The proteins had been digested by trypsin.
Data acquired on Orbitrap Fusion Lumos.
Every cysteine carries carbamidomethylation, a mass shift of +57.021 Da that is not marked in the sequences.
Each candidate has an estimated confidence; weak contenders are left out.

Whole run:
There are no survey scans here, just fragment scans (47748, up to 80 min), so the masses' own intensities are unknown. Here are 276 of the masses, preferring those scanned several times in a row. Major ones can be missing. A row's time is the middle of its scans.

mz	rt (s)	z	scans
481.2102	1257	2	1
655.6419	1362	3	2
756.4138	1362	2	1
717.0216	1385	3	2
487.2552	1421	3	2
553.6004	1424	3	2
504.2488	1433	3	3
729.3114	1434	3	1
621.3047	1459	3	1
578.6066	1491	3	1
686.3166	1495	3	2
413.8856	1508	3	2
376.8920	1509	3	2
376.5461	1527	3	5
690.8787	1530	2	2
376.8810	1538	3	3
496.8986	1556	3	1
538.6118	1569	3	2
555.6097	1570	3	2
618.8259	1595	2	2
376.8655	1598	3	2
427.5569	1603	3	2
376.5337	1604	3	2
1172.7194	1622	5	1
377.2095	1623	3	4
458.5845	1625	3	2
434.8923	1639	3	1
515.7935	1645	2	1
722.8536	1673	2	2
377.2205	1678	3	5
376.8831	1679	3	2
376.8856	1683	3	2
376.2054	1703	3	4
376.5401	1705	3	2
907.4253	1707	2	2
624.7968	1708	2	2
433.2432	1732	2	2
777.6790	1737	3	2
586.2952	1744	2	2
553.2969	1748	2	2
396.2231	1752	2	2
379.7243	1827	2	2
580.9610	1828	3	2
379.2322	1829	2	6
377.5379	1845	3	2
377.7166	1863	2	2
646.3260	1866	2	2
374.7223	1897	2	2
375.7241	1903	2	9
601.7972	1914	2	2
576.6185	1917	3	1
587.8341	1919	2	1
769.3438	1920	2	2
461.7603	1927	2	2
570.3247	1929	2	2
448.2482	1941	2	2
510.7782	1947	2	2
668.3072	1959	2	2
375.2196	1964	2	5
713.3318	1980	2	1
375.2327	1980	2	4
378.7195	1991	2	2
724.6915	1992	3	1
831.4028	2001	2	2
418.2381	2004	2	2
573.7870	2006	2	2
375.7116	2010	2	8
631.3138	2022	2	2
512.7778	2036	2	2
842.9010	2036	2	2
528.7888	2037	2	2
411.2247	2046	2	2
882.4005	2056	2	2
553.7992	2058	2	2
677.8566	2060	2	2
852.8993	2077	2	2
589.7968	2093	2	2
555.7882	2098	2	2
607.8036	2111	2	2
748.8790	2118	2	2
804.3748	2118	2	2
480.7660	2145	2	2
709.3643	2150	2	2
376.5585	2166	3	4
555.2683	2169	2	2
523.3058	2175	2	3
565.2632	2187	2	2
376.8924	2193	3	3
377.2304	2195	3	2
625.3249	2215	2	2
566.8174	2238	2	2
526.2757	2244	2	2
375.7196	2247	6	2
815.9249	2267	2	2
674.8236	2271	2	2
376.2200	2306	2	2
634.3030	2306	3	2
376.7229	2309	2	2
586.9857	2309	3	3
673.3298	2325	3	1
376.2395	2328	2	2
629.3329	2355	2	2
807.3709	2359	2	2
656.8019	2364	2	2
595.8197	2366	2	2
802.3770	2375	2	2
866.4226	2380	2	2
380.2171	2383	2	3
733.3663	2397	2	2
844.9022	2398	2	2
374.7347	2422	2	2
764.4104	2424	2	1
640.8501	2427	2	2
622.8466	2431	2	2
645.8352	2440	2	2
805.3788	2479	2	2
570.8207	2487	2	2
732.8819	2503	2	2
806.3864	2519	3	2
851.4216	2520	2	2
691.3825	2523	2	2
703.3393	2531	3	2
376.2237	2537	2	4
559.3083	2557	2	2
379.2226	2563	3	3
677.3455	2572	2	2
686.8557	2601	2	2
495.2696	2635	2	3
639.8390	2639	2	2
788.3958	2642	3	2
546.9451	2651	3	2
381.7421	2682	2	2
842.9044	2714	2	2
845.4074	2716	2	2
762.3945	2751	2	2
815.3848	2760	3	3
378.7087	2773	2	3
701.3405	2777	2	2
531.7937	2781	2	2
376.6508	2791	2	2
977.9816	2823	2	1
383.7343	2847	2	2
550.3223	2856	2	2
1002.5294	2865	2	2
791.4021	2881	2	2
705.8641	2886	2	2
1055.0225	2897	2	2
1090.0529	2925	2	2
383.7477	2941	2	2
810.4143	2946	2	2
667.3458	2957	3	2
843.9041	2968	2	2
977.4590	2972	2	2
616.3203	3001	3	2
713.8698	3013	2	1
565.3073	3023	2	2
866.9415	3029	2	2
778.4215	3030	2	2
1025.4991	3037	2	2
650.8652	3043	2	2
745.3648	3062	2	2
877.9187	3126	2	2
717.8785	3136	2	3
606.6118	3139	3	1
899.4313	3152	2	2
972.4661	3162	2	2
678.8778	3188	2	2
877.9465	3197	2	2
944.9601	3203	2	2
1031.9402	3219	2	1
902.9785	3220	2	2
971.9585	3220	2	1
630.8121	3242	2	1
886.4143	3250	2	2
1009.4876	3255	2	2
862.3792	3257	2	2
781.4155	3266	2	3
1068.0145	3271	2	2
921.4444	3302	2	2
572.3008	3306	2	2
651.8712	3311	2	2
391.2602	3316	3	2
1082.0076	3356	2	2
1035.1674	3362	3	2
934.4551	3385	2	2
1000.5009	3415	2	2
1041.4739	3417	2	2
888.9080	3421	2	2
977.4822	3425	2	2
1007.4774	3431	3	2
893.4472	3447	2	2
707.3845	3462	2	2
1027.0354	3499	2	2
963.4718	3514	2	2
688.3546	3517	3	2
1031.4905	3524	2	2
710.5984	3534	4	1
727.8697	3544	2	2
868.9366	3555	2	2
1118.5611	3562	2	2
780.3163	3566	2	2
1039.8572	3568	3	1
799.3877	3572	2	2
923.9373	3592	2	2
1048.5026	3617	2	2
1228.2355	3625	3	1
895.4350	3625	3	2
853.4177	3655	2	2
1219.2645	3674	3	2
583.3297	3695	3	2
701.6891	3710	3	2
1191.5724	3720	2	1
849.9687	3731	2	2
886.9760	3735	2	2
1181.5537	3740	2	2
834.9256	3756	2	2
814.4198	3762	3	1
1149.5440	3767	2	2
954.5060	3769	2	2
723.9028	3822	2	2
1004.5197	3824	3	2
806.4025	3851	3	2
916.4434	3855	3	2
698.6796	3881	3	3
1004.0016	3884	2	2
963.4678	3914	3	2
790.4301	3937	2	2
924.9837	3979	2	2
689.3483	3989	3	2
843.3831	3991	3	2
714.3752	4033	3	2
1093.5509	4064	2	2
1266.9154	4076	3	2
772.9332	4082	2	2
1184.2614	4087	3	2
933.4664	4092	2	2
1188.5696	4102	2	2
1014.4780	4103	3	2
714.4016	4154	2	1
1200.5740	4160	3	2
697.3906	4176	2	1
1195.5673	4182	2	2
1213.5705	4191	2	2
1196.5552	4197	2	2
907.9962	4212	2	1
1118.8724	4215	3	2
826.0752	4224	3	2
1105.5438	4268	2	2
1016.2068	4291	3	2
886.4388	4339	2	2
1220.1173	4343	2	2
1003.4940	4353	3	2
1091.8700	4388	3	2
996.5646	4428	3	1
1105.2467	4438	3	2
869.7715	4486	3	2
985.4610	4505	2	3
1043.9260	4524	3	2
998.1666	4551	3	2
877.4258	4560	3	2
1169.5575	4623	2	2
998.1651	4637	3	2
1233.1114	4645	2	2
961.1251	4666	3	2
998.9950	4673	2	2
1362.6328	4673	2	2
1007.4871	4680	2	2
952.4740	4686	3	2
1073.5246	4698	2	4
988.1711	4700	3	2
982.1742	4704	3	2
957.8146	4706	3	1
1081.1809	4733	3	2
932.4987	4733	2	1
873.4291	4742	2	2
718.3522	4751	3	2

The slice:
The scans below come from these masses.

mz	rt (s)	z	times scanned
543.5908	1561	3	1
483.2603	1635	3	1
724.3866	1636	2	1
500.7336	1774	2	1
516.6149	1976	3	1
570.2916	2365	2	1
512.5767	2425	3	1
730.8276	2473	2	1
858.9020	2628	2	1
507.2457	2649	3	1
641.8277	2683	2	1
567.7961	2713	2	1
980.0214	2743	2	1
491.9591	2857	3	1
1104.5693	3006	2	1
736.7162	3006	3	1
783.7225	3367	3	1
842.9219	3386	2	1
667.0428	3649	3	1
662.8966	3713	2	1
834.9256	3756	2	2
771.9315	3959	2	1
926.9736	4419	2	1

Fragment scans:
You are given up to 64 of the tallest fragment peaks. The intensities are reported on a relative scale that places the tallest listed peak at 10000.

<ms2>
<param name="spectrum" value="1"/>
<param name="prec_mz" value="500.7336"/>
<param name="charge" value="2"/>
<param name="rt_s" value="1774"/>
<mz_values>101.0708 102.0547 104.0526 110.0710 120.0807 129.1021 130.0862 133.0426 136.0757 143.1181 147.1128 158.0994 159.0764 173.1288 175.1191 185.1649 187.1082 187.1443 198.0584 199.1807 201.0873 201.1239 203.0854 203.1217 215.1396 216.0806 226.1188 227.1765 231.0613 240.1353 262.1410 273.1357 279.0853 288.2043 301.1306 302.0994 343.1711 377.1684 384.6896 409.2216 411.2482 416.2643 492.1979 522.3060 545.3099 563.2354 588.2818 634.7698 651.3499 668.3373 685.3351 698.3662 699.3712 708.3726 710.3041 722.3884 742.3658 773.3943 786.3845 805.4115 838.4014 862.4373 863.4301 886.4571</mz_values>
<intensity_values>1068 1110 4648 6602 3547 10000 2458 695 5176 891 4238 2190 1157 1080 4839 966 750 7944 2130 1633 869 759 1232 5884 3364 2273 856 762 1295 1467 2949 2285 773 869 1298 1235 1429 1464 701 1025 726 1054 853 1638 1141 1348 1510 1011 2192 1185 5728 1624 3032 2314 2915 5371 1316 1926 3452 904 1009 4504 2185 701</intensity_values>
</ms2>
Peptide call: M(+15.99)MAEIYAR
Confidence: tentative
Lower-ranked matches: MM(+15.99)AEIYAR, tentative
Explained peaks (top candidate): imm E 102.05; imm M 104.05; imm Y 136.08; y1 175.12; b2 279.09; y3 409.22; y4 522.31; y5 651.35; y6 722.39

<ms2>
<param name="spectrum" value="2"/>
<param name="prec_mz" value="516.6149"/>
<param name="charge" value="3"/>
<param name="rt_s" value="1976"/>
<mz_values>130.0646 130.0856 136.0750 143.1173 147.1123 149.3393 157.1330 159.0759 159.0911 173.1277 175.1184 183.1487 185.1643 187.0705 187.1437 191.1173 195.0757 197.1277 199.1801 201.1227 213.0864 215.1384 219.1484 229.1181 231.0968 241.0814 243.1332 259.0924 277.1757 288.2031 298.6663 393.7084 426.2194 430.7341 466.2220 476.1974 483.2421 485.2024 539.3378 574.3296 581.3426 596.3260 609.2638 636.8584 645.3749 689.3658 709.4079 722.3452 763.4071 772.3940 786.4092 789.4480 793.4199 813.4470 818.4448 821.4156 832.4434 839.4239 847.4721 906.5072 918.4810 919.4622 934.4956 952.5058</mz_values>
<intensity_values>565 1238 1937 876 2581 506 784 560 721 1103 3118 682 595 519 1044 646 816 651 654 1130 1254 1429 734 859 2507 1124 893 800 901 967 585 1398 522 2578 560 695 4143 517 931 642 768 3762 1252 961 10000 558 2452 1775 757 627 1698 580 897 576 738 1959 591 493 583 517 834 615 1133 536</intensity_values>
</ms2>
Peptide call: EEPDRLVLLGNHR
Confidence: tentative
Lower-ranked matches: EEPDRLVILGNHR, tentative
Explained peaks (top candidate): y1 175.12; int PD 213.09; a2 231.10; b2-H2O 241.08; b2 259.09; y5(2+) 298.67; y3 426.22; y4 483.24; y9(2+) 539.34; int PDRLV 581.34; y5 596.33; b5-H2O 609.26; y11-NH3(2+) 636.86; y11(2+) 645.37; y6 709.41; b6-H2O 722.35; b7-H2O 821.42; b7 839.42; b8-H2O 934.50; b8 952.51

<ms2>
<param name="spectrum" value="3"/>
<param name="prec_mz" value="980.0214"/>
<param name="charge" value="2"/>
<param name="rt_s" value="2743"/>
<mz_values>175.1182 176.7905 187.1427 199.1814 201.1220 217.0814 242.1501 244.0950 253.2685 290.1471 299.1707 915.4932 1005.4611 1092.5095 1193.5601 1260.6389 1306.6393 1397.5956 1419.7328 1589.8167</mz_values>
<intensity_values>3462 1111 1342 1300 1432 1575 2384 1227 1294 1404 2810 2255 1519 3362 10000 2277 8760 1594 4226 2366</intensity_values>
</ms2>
Peptide call: LQQGLLLTSTQQQMVDR
Confidence: firm
Explained peaks: y1 175.12; b2 242.15; y2 290.15; int QGL 299.17; y8 1005.46; y9 1092.51; y10 1193.56; y11 1306.64; y12 1419.73; y14 1589.82

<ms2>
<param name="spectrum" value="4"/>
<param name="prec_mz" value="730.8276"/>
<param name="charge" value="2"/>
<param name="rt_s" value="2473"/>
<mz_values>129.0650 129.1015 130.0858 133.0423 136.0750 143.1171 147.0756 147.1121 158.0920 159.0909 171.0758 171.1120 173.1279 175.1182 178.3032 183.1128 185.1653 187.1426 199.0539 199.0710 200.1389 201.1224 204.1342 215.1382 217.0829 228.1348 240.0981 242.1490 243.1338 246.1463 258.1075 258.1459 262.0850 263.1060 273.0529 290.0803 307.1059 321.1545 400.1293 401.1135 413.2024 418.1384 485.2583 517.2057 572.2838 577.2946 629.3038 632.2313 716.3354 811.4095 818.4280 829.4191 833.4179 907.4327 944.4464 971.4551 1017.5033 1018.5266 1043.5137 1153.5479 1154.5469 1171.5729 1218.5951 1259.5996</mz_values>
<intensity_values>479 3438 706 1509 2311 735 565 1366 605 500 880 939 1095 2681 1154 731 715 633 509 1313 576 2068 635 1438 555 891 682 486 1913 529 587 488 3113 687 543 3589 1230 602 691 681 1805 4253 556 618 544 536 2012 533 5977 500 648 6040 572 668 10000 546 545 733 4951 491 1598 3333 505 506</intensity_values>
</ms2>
Peptide call: CEQVN(+0.98)ISGSFYR
Confidence: firm
Explained peaks: a1 133.04; imm Y 136.08; y1-NH3 158.09; int IS-CO 173.13; y1 175.12; int IS-H2O 183.11; int QV-CO 200.14; int IS 201.12; int QV 228.13; int EQ-H2O 240.10; int EQ 258.11; int ISG 258.15; a2 262.09; b2 290.08; y2-NH3 321.15; b3-H2O 400.13; b3-NH3 401.11; b3 418.14; b4 517.21; y4 572.28; y5 629.30; b5 632.23; y6 716.34; y7-H2O 811.41; y7 829.42; y8 944.45; y9 1043.51; y10-NH3 1154.55; y10 1171.57

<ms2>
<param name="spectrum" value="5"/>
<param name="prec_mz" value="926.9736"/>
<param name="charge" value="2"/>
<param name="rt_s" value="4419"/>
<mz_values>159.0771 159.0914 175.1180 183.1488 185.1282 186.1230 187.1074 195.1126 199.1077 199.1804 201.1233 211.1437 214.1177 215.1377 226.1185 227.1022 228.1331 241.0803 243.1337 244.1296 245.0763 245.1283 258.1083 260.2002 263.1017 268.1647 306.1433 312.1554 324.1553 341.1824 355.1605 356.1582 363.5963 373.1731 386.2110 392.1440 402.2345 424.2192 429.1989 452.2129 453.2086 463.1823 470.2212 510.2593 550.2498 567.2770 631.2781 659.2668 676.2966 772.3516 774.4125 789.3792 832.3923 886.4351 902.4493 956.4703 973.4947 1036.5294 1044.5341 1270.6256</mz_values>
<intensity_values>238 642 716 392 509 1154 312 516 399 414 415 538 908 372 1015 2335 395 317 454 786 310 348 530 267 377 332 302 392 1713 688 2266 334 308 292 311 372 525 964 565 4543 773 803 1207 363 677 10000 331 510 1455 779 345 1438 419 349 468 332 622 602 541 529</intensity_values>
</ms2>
Peptide call: NVFDEAILAALEPPEQP
Confidence: firm
Explained peaks: int AI 185.13; a2 186.12; int PP 195.11; b2 214.12; int LE-CO 215.14; y2-H2O 226.12; y2-NH3 227.10; int LE 243.13; y2 244.13; int DE 245.08; int EQ 258.11; int FD 263.10; int EPP-H2O 306.14; int EPP 324.16; y3-H2O 355.16; y3 373.17; int FDE 392.14; int DEAI 429.20; y4-H2O 452.21; int FDEA 463.18; y4 470.22; y5-NH3 550.25; y5 567.28; b6-NH3 659.27; b6 676.30; b7-NH3 772.35; b7 789.38; b8 902.45; b9-NH3 956.47; b9 973.49; b10 1044.53

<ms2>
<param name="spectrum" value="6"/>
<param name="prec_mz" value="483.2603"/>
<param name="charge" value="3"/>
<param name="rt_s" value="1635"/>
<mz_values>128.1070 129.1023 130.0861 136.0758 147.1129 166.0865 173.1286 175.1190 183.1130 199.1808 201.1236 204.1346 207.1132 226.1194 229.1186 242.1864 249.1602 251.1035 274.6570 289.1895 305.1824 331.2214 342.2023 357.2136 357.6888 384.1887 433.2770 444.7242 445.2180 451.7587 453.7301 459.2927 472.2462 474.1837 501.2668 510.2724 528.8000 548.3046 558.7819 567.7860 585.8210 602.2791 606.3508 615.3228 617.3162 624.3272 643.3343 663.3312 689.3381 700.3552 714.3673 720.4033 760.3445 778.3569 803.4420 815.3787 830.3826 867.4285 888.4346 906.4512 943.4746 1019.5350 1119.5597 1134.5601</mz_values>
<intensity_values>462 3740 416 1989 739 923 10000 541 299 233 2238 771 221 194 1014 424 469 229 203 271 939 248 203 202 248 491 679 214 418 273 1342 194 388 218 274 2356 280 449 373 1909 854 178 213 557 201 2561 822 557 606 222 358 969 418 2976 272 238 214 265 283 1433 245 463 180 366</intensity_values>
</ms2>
Peptide call: SIIDLKDDDKTGK
Confidence: firm
Explained peaks: y1-H2O 129.10; y1-NH3 130.09; y1 147.11; a2 173.13; b2-H2O 183.11; b2 201.12; y2 204.13; int ID 229.12; int LK 242.19; y5(2+) 274.66; y3 305.18; int IID 342.20; int DLK 357.21; y4 433.28; y8-H2O(2+) 444.72; y8-NH3(2+) 445.22; y8(2+) 453.73; int KDDD 474.18; y9-H2O(2+) 501.27; y9(2+) 510.27; y5 548.30; y10-H2O(2+) 558.78; y10(2+) 567.79; y11-H2O(2+) 615.32; y11(2+) 624.33; y6 663.33; y7-H2O 760.34; y7 778.36; y8-H2O 888.43; y8 906.45; y9 1019.54; y10 1134.56

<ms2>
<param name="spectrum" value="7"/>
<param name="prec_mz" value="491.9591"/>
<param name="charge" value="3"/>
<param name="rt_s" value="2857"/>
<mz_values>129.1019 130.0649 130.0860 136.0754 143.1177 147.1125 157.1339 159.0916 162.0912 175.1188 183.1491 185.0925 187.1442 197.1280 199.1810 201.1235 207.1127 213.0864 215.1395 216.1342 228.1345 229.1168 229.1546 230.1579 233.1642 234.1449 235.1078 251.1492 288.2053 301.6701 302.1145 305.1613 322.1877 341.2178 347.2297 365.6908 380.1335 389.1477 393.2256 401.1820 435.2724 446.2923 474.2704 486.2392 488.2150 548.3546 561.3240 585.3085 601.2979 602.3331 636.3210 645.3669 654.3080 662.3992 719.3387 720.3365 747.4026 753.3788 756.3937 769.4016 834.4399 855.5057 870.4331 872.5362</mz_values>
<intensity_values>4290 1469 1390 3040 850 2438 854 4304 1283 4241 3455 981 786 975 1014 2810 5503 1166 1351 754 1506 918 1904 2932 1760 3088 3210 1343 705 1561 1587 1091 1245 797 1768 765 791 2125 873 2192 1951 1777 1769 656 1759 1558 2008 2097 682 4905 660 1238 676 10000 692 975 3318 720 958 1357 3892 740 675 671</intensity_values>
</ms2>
Peptide call: KVM(+15.99)VQPINLIFR
Confidence: firm
Explained peaks: y1 175.12; b5(2+) 301.67; y2-NH3 305.16; y2 322.19; int INL 341.22; y3 435.27; b4 474.27; y4 548.35; b5-NH3 585.31; b5 602.33; y5-NH3 645.37; y5 662.40; y7-NH3 855.51; y7 872.54

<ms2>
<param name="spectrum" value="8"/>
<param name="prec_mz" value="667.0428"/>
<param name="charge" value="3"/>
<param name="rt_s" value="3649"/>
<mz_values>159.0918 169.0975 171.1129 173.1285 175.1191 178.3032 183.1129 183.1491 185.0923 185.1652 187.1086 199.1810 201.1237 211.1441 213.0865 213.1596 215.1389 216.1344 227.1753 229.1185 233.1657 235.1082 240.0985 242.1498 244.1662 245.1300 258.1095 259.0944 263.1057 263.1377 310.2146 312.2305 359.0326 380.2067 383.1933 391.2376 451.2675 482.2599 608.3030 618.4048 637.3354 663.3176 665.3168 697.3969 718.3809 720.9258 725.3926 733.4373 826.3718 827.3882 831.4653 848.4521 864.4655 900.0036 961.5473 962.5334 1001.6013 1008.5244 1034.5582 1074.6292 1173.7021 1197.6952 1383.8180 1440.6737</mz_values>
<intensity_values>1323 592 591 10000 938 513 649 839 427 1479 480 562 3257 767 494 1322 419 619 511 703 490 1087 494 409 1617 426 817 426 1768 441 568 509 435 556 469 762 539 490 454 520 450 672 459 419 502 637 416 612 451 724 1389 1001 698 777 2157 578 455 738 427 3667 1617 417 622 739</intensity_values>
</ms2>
Peptide call: TVSGVN(+0.98)GPLVILDN(+0.98)VKFPK
Confidence: good
Explained peaks: int VS-H2O 169.10; a2 173.13; b2-H2O 183.11; int PL-CO 183.15; int LV-CO 185.17; int VS 187.11; int IL-CO 199.18; b2 201.12; int PL 211.14; int LV 213.16; int IL 227.18; int LD 229.12; y2 244.17; int FP 245.13; int PLV 310.21; int N(+0.98)GPL 383.19; y3 391.24; y5 618.40; y13(2+) 720.93; y6 733.44; y7 848.45; y17(2+) 900.00; y8 961.55; y9 1074.63; y10 1173.70; y12 1383.82

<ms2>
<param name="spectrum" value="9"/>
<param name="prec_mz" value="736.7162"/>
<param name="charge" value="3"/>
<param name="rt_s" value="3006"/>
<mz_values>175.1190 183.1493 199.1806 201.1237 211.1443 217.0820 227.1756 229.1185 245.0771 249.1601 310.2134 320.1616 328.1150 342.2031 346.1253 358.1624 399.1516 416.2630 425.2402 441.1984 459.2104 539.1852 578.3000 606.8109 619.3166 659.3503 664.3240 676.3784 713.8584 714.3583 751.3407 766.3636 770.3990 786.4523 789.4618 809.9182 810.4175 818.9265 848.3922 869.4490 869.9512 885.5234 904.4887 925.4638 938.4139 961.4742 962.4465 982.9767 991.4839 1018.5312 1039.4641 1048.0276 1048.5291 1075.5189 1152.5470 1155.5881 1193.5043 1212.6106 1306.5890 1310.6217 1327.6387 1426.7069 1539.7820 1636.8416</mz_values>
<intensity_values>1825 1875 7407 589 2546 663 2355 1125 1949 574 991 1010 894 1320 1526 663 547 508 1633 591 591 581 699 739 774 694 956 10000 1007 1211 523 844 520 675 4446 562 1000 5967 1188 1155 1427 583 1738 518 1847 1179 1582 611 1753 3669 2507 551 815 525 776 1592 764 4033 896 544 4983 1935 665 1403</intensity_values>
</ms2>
Peptide call: ILDETPLVDGHNDIPYQIR
Confidence: firm
Explained peaks: y1 175.12; int PL-CO 183.15; a2 199.18; int LD-CO 201.12; int PL 211.14; int DE-CO 217.08; b2 227.18; int LD 229.12; int DE 245.08; int PLV 310.21; int DET-H2O 328.12; b3 342.20; int DET 346.13; int LDE 358.16; y3 416.26; int PLVD 425.24; int LDET 459.21; y9(2+) 578.30; y10(2+) 606.81; int PLVDGH 619.32; y5-NH3 659.35; y11(2+) 664.32; y5 676.38; y12(2+) 713.86; y12(2+) iso1 714.36; y13(2+) 770.40; y6 789.46; y14-H2O(2+) 809.92; y14-NH3(2+) 810.42; y14(2+) 818.93; y15(2+) 869.45; y15(2+) iso1 869.95; y7 904.49; y16-NH3(2+) 925.46; y17-NH3(2+) 982.98; y17(2+) 991.48; y8 1018.53; y18(2+) 1048.03; y18(2+) iso1 1048.53; y9 1155.59; y10 1212.61; y11-NH3 1310.62; y11 1327.64; y12 1426.71; y13 1539.78; y14 1636.84

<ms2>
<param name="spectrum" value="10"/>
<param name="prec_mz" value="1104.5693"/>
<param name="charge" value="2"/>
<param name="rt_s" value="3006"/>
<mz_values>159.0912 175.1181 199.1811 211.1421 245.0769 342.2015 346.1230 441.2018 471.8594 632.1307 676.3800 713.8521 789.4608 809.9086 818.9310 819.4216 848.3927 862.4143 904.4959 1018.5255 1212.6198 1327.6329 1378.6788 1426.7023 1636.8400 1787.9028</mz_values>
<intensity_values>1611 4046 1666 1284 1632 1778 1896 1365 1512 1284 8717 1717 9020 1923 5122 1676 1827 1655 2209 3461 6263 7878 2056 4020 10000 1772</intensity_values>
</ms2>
The same neutral mass as scan 9, in a different charge state and at about the same time. Recurring here: scan 9's y7, y8, y10, y11, y12, y12(2+), y14 and y14(2+).
Peptide call: ILDETPLVDGHNDIPYQIR
Confidence: firm
Explained peaks: y1 175.12; a2 199.18; int PL 211.14; int DE 245.08; b3 342.20; int DET 346.12; y5 676.38; y12(2+) 713.85; y6 789.46; y14-H2O(2+) 809.91; y14(2+) 818.93; y7 904.50; y8 1018.53; y10 1212.62; y11 1327.63; y12 1426.70; y14 1636.84

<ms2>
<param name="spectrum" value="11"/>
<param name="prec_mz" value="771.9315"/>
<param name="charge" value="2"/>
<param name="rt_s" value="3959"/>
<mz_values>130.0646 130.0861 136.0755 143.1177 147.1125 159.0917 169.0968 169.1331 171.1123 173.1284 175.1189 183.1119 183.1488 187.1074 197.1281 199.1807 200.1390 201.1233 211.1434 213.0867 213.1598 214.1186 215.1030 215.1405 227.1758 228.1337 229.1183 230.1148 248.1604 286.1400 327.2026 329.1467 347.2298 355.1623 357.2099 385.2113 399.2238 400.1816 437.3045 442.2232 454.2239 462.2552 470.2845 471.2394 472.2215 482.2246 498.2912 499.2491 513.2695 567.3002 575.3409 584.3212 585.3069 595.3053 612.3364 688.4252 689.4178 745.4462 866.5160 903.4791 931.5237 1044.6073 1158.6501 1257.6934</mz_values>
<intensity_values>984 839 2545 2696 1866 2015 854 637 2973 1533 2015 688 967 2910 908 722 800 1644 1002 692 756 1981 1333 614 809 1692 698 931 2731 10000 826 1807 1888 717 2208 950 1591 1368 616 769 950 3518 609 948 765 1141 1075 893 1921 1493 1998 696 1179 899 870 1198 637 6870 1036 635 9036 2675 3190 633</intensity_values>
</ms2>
Peptide call: VADVNLWGLIDVTK
Confidence: firm
Explained peaks: y1-NH3 130.09; a2 143.12; y1 147.11; imm W 159.09; b2 171.11; int VT-CO 173.13; int VT-H2O 183.11; int DV-CO 187.11; int LI-CO 199.18; int NL-CO 200.14; int VT 201.12; int VN 214.12; int DV 215.10; int LI 227.18; int NL 228.13; int ID 229.12; y2 248.16; b3 286.14; int VNL 327.20; int DVN 329.15; y3 347.23; b4 385.21; int GLID 399.22; int ADVN 400.18; y4 462.26; b5-NH3 482.22; b5 499.25; y5 575.34; b6-NH3 595.31; b6 612.34; y6 688.43; y7 745.45; y8 931.52; y9 1044.61; y10 1158.65

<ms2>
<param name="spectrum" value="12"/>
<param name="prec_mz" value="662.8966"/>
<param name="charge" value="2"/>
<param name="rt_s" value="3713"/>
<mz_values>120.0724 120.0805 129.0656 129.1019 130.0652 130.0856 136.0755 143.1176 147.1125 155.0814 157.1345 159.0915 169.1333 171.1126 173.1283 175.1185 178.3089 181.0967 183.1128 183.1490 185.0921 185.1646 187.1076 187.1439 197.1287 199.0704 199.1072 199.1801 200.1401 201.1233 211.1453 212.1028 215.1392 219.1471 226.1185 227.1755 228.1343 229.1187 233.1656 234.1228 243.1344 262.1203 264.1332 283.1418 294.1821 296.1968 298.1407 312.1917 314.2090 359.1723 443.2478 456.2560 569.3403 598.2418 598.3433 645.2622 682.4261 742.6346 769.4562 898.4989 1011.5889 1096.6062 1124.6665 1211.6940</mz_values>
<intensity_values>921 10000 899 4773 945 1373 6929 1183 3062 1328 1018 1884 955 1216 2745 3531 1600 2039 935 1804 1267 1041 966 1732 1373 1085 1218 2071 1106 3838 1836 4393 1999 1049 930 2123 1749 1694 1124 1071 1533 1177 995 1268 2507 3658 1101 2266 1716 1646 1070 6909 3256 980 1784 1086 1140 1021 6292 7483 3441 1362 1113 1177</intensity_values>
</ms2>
Peptide call: ISLLESLLPSRP
Confidence: firm
Explained peaks: a2 173.13; b2-H2O 183.11; b2 201.12; b3-H2O 296.20; b3 314.21; int SLLE 443.25; y4 456.26; y5 569.34; y6 682.43; y7 769.46; y8 898.50; y9 1011.59; y10 1124.67; y11 1211.69

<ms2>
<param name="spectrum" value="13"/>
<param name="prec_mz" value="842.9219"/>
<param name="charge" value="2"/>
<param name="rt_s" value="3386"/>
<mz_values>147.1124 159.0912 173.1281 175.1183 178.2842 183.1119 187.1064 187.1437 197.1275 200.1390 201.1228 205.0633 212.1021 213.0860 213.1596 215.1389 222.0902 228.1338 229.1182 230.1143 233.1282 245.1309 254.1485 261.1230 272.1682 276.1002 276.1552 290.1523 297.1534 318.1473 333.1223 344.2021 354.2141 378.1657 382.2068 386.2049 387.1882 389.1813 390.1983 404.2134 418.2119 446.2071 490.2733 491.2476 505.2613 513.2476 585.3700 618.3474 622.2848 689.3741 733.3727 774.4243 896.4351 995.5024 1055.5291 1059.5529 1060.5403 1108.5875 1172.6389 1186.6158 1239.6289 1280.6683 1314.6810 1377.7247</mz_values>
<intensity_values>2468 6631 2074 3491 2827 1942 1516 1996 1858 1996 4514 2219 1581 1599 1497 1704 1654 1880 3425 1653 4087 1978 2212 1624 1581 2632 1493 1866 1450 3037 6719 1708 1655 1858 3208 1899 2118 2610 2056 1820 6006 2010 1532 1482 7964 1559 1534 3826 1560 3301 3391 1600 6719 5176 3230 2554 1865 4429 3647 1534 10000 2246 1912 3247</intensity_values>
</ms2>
Peptide call: GAM(+15.99)GIMLVYDITQEK
Confidence: firm
Explained peaks: y1 147.11; b3-CH4SO 212.10; b3 276.10; y2 276.16; int M(+15.99)GI 318.15; b4 333.12; int MLV 344.20; int VYD 378.17; b5-CH4SO 382.21; y3-H2O 386.20; y3-NH3 387.19; y3 404.21; a5 418.21; b5 446.21; int LVYD 491.25; y4 505.26; b6-CH4SO 513.25; y5 618.35; y6 733.37; y7 896.44; y8 995.50; y9 1108.59; y10 1239.63

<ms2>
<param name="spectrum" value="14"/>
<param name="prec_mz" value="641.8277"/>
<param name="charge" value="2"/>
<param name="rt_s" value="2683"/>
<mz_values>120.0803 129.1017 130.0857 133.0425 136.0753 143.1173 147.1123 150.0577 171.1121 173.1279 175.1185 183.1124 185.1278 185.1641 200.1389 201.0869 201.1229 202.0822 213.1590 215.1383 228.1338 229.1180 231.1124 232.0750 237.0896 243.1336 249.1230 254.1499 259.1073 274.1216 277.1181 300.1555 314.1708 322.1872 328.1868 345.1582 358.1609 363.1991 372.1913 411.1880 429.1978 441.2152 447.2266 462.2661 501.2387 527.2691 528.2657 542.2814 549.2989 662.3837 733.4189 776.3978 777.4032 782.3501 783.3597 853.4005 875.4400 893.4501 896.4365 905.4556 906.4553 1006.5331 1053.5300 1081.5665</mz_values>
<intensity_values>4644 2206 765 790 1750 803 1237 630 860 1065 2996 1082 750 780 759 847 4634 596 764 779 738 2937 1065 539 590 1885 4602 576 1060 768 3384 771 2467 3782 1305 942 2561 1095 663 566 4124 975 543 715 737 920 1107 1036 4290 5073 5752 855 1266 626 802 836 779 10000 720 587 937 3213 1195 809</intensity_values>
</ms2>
Peptide call: EFICALSVTSR
Confidence: tentative
Lower-ranked matches: EFLCALSVTSR, speculative
Explained peaks (top candidate): imm F 120.08; imm C(cam) 133.04; int LS-CO 173.13; y1 175.12; int LS-H2O 183.11; int AL 185.13; int LS 201.12; int CA 232.08; a2 249.12; b2-H2O 259.11; int IC 274.12; b2 277.12; int ICA 345.16; y3 363.20; b3-H2O 372.19; y8(2+) 447.23; y4 462.27; y5 549.30; y6 662.38; y7 733.42; y8-H2O 875.44; y8 893.45; y9 1006.53

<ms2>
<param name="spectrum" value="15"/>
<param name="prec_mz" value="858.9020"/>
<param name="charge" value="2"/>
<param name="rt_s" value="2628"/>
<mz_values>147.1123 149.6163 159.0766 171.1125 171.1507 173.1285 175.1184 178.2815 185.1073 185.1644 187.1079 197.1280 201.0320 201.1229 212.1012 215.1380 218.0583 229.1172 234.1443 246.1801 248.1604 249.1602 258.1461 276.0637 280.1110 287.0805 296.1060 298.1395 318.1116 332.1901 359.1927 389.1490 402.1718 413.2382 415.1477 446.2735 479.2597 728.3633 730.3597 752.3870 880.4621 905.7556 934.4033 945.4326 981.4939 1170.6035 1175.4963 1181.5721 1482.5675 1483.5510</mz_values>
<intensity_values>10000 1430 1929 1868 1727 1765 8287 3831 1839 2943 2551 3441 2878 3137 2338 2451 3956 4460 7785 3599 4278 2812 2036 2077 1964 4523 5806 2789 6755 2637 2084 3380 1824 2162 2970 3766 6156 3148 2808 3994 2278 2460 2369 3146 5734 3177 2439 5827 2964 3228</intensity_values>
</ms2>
Peptide call: IDCFAETQSSVFGQK
Confidence: firm
Explained peaks: y1 147.11; a2 201.12; b2 229.12; y2-NH3 258.15; y3 332.19; b3 389.15; y4 479.26; y7 752.39; y9 981.49; y11 1181.57

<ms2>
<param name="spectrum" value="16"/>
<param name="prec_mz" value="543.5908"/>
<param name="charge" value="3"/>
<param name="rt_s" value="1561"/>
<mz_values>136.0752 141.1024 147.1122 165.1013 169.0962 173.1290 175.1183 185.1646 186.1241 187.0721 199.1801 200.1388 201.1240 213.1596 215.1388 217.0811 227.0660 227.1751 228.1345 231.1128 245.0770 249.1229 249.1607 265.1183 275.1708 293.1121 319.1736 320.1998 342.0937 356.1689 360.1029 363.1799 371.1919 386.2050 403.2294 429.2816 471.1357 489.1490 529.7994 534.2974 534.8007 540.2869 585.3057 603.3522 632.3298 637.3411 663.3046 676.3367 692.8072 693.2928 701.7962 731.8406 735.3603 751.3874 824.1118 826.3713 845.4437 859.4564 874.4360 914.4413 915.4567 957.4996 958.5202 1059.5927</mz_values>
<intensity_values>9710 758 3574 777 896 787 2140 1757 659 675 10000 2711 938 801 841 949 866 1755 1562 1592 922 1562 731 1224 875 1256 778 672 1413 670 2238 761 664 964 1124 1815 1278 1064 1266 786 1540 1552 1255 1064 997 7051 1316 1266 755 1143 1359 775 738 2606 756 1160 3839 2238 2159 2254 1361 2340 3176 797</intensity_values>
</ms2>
Peptide call: LIEDDEYNPHQGAK
Confidence: firm
Explained peaks: imm Y 136.08; y1 147.11; a2 199.18; y2-H2O 200.14; y2-NH3 201.12; int ED-CO 217.08; int ED-H2O 227.07; b2 227.18; int ED 245.08; int EY-CO 265.12; y3 275.17; int EY 293.11; y6(2+) 319.17; int EDD-H2O 342.09; int EDD 360.10; int PHQ 363.18; y4-NH3 386.21; y4 403.23; int EDDE 489.15; y5 540.29; y6 637.34; y12(2+) 701.80; y7 751.39; y8 914.44

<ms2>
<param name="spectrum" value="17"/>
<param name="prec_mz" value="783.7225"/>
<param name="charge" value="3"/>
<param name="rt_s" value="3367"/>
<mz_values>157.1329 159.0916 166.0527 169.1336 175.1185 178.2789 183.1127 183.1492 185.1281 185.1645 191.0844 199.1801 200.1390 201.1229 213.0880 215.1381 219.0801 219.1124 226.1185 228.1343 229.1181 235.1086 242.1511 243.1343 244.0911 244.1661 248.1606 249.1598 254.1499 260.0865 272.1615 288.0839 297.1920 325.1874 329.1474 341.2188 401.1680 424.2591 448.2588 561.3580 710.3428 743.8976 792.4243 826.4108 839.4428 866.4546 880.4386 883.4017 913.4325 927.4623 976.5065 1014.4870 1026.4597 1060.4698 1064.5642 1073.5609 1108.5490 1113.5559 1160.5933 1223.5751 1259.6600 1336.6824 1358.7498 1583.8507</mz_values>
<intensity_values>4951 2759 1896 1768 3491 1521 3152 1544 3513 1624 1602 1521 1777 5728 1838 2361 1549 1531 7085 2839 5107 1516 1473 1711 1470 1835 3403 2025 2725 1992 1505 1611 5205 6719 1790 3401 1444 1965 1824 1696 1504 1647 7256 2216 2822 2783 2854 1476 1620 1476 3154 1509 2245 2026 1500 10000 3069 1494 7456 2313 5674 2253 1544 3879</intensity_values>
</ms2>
Peptide call: LDGN(+0.98)SMFPGAVVSPHYDSLLTK
Confidence: good
Explained peaks: a2 201.12; int PGA 226.12; int GAV 228.13; b2 229.12; y2 248.16; int GN(+0.98)S 260.09; int DGN(+0.98) 288.08; int PGAV 325.19; b4 401.17; y5 561.36; y14(2+) 743.90; y15(2+) 792.42; y7 839.44; y8 976.51; y9 1073.56; y10 1160.59; y11 1259.66; y15 1583.85

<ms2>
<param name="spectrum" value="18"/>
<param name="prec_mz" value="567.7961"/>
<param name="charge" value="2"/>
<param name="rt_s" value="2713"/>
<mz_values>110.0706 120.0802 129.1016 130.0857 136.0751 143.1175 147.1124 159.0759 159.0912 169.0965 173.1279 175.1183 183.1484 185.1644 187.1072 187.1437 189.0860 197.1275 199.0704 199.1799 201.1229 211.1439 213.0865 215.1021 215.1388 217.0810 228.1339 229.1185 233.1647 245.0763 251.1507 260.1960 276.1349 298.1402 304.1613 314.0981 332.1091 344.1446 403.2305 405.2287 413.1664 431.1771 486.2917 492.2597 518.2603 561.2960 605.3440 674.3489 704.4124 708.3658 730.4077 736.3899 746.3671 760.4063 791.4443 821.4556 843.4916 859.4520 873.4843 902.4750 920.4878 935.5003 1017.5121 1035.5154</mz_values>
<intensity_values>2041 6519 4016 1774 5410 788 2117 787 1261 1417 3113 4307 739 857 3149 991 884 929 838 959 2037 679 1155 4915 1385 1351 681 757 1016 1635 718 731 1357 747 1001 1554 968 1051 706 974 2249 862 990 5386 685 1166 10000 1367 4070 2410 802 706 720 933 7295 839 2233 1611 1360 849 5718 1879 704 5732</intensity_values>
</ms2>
Peptide call: VDESVLSMVR
Confidence: firm
Explained peaks: int LS-CO 173.13; y1 175.12; a2 187.11; int ES-CO 189.09; int ES-H2O 199.07; int LS 201.12; b2 215.10; int ES 217.08; int DE 245.08; int DES-H2O 314.10; int DES 332.11; b3 344.14; y3 405.23; b4-H2O 413.17; b4 431.18; y4 492.26; y9(2+) 518.26; y5 605.34; y6 704.41; y7 791.44; y8-H2O 902.48; y8 920.49; y9-H2O 1017.51; y9 1035.52

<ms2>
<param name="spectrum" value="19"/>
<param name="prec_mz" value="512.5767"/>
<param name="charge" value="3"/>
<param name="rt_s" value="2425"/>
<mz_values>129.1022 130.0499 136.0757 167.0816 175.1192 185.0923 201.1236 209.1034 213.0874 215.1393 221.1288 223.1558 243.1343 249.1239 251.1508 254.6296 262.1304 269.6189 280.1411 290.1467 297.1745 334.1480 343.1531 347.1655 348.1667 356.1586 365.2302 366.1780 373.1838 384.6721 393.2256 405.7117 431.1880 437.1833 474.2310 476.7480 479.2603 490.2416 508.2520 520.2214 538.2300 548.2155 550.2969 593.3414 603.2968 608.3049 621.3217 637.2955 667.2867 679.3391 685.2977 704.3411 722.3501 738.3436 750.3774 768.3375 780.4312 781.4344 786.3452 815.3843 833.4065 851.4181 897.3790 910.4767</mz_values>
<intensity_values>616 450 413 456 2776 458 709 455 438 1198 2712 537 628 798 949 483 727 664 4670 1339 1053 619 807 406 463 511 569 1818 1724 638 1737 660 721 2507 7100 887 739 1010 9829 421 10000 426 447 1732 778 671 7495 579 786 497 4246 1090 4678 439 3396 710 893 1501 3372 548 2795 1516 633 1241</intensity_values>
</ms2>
Peptide call: AAHLDIETFTM(+15.99)DR
Confidence: firm
Explained peaks: y1 175.12; int AH 209.10; int IE-CO 215.14; int TF-CO 221.13; int HL-CO 223.16; int IE 243.13; int TF 249.12; int HL 251.15; b5(2+) 254.63; b3-H2O 262.13; y4(2+) 269.62; b3 280.14; y2 290.15; y5-H2O(2+) 334.15; y5(2+) 343.15; a4 365.23; int HLD 366.18; y3-CH4SO 373.18; y6-H2O(2+) 384.67; b4 393.23; y3 437.18; y4-CH4SO 474.23; int HLDI 479.26; b5-H2O 490.24; b5 508.25; y4-H2O 520.22; y4 538.23; y5-H2O 667.29; y5 685.30; y6-CH4SO 722.35; b7 750.38; y6-H2O 768.34; y6 786.35; y7-H2O 897.38

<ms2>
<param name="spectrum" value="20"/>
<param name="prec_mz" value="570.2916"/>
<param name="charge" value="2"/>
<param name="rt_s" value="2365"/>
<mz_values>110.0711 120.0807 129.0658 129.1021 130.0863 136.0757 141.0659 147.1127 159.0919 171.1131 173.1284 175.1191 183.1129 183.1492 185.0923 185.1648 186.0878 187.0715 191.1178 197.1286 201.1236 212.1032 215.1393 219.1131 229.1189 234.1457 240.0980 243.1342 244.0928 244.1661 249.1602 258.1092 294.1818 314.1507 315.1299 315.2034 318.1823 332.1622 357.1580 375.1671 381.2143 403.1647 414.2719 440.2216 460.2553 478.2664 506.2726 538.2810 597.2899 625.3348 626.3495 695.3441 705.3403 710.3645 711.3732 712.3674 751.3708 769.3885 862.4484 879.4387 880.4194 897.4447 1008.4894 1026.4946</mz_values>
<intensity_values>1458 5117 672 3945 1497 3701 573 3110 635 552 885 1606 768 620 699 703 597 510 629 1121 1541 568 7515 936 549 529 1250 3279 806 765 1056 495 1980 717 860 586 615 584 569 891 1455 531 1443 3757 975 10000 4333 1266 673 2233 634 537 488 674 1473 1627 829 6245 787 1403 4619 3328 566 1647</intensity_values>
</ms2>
Peptide call: LEQGSFPSFK
Confidence: firm
Explained peaks: imm F 120.08; y1-H2O 129.10; y1-NH3 130.09; y1 147.11; int PS 185.09; int QG 186.09; a2 215.14; int EQ-H2O 240.10; b2 243.13; int EQ 258.11; y2 294.18; int SFP-H2O 314.15; int EQG 315.13; int SFP 332.16; y3 381.21; y8-H2O(2+) 440.22; y4-H2O 460.26; y4 478.27; y5 625.33; y6-NH3 695.34; y6 712.37; y7-H2O 751.37; y7 769.39; y8-H2O 879.44; y8-NH3 880.42; y8 897.44; y9 1026.49

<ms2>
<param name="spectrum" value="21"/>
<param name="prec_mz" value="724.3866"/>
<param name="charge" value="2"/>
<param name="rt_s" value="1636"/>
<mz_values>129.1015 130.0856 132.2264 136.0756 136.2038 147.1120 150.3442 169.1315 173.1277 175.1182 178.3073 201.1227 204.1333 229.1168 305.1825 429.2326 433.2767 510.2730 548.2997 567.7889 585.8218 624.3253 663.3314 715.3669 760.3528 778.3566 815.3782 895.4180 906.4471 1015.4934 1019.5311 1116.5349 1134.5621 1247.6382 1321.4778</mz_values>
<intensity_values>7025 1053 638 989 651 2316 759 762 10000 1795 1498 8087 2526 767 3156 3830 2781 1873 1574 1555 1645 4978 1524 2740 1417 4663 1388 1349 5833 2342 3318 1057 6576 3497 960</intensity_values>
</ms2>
Same neutral mass as scan 6, in a different charge state and at about the same time. Recurring here: that scan's y6, y7, y8, y9, y9(2+), y10, y10(2+) and y11(2+).
Peptide call: SIIDLKDDDKTGK
Confidence: firm
Explained peaks: y1-H2O 129.10; y1-NH3 130.09; y1 147.11; a2 173.13; b2 201.12; y2 204.13; int ID 229.12; y3 305.18; b4 429.23; y4 433.28; y9(2+) 510.27; y5 548.30; y10(2+) 567.79; y11(2+) 624.33; y6 663.33; parent-H2O(2+) 715.37; y7-H2O 760.35; y7 778.36; y8 906.45; b9 1015.49; y9 1019.53; y10-H2O 1116.53; y10 1134.56; y11 1247.64

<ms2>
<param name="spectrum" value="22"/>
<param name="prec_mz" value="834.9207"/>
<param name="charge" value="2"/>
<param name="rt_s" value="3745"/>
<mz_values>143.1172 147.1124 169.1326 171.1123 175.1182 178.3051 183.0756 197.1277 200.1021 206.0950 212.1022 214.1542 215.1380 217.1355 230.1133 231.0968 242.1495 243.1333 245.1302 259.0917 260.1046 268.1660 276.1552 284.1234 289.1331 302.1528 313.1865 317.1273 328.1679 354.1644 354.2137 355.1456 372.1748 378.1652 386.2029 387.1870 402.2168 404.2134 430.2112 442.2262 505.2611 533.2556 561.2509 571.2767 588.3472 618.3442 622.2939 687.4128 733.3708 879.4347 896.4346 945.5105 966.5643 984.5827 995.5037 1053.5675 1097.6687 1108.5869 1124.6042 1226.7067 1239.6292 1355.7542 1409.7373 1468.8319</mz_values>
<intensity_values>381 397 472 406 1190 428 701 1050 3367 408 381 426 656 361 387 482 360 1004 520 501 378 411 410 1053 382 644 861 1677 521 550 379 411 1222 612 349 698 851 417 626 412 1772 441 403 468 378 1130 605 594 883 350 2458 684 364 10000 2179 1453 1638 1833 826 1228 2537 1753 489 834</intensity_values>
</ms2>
Compared with scan 13, this peptide measures about 16.00 Da lighter. Recurring here: that scan's y3, y4, y5, y6, y7, y8, y9 and y10. Shifted by that mass: that scan's b3 to 260.10, b4 to 317.13, b5 to 430.21.
Peptide call: GAMGIMLVYDITQEK
Confidence: firm
Explained peaks: y1 147.11; b3 260.10; y2 276.16; a4 289.13; int MGI 302.15; b4 317.13; int VYD 378.17; y3-H2O 386.20; y3-NH3 387.19; a5 402.22; y3 404.21; b5 430.21; y4 505.26; a6 533.26; b6 561.25; y5 618.34; y6 733.37; y7 896.43; y8 995.50; y9 1108.59; y10 1239.63; y12 1409.74

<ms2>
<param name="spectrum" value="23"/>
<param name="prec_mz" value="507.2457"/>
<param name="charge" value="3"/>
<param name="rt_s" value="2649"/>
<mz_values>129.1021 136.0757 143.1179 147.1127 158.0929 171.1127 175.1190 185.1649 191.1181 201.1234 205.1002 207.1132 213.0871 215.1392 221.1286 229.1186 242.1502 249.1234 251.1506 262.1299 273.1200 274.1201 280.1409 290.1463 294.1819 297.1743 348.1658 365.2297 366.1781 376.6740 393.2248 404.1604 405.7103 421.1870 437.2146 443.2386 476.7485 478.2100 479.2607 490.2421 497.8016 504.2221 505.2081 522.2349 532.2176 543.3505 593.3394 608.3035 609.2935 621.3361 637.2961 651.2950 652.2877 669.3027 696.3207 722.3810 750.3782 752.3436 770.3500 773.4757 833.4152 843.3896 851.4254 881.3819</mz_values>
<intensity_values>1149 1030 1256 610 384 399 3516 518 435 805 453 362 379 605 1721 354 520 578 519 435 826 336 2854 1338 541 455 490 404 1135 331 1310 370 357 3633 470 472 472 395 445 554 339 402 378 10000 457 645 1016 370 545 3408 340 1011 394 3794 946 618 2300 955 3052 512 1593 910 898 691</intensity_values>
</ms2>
Relative to scan 19, the neutral mass is about 15.99 Da lighter. Recurring here: that scan's b3, b4, b7, y1 and y2. Shifted by that mass: scan 19's y3 to 421.19, y4 to 522.23, y5 to 669.30, y6 to 770.35.
Peptide call: AAHLDIETFTMDR
Confidence: firm
Explained peaks: y1-NH3 158.09; y1 175.12; int LD-CO 201.12; int TF-CO 221.13; int LD 229.12; int TF 249.12; int HL 251.15; b3-H2O 262.13; y2-NH3 273.12; b3 280.14; y2 290.15; a4 365.23; int HLD 366.18; y6-H2O(2+) 376.67; b4 393.22; y3-NH3 404.16; y3 421.19; int AHLD 437.21; int HLDI 479.26; b5-H2O 490.24; y4-H2O 504.22; y4-NH3 505.21; y4 522.23; a6 593.34; b6 621.34; y5-H2O 651.30; y5 669.30; a7 722.38; b7 750.38; y6-H2O 752.34; y6 770.35; b8-H2O 833.42; b8 851.43; y7-H2O 881.38

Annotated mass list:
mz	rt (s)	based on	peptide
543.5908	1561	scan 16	LIEDDEYNPHQGAK
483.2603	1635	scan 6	SIIDLKDDDKTGK
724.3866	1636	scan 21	SIIDLKDDDKTGK
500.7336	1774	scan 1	M(+15.99)MAEIYAR (site uncertain)
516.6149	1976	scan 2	EEPDRLVLLGNHR (I or L uncertain)
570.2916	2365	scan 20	LEQGSFPSFK
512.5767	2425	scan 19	AAHLDIETFTM(+15.99)DR
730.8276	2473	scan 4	CEQVN(+0.98)ISGSFYR
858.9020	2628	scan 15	IDCFAETQSSVFGQK
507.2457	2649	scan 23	AAHLDIETFTMDR
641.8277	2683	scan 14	EFICALSVTSR (I or L uncertain)
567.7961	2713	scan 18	VDESVLSMVR
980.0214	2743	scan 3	LQQGLLLTSTQQQMVDR
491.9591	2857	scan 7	KVM(+15.99)VQPINLIFR
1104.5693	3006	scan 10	ILDETPLVDGHNDIPYQIR
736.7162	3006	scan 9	ILDETPLVDGHNDIPYQIR
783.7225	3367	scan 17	LDGN(+0.98)SMFPGAVVSPHYDSLLTK
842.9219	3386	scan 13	GAM(+15.99)GIMLVYDITQEK
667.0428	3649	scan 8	TVSGVN(+0.98)GPLVILDN(+0.98)VKFPK
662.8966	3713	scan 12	ISLLESLLPSRP
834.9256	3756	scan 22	GAMGIMLVYDITQEK
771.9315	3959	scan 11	VADVNLWGLIDVTK
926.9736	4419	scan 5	NVFDEAILAALEPPEQP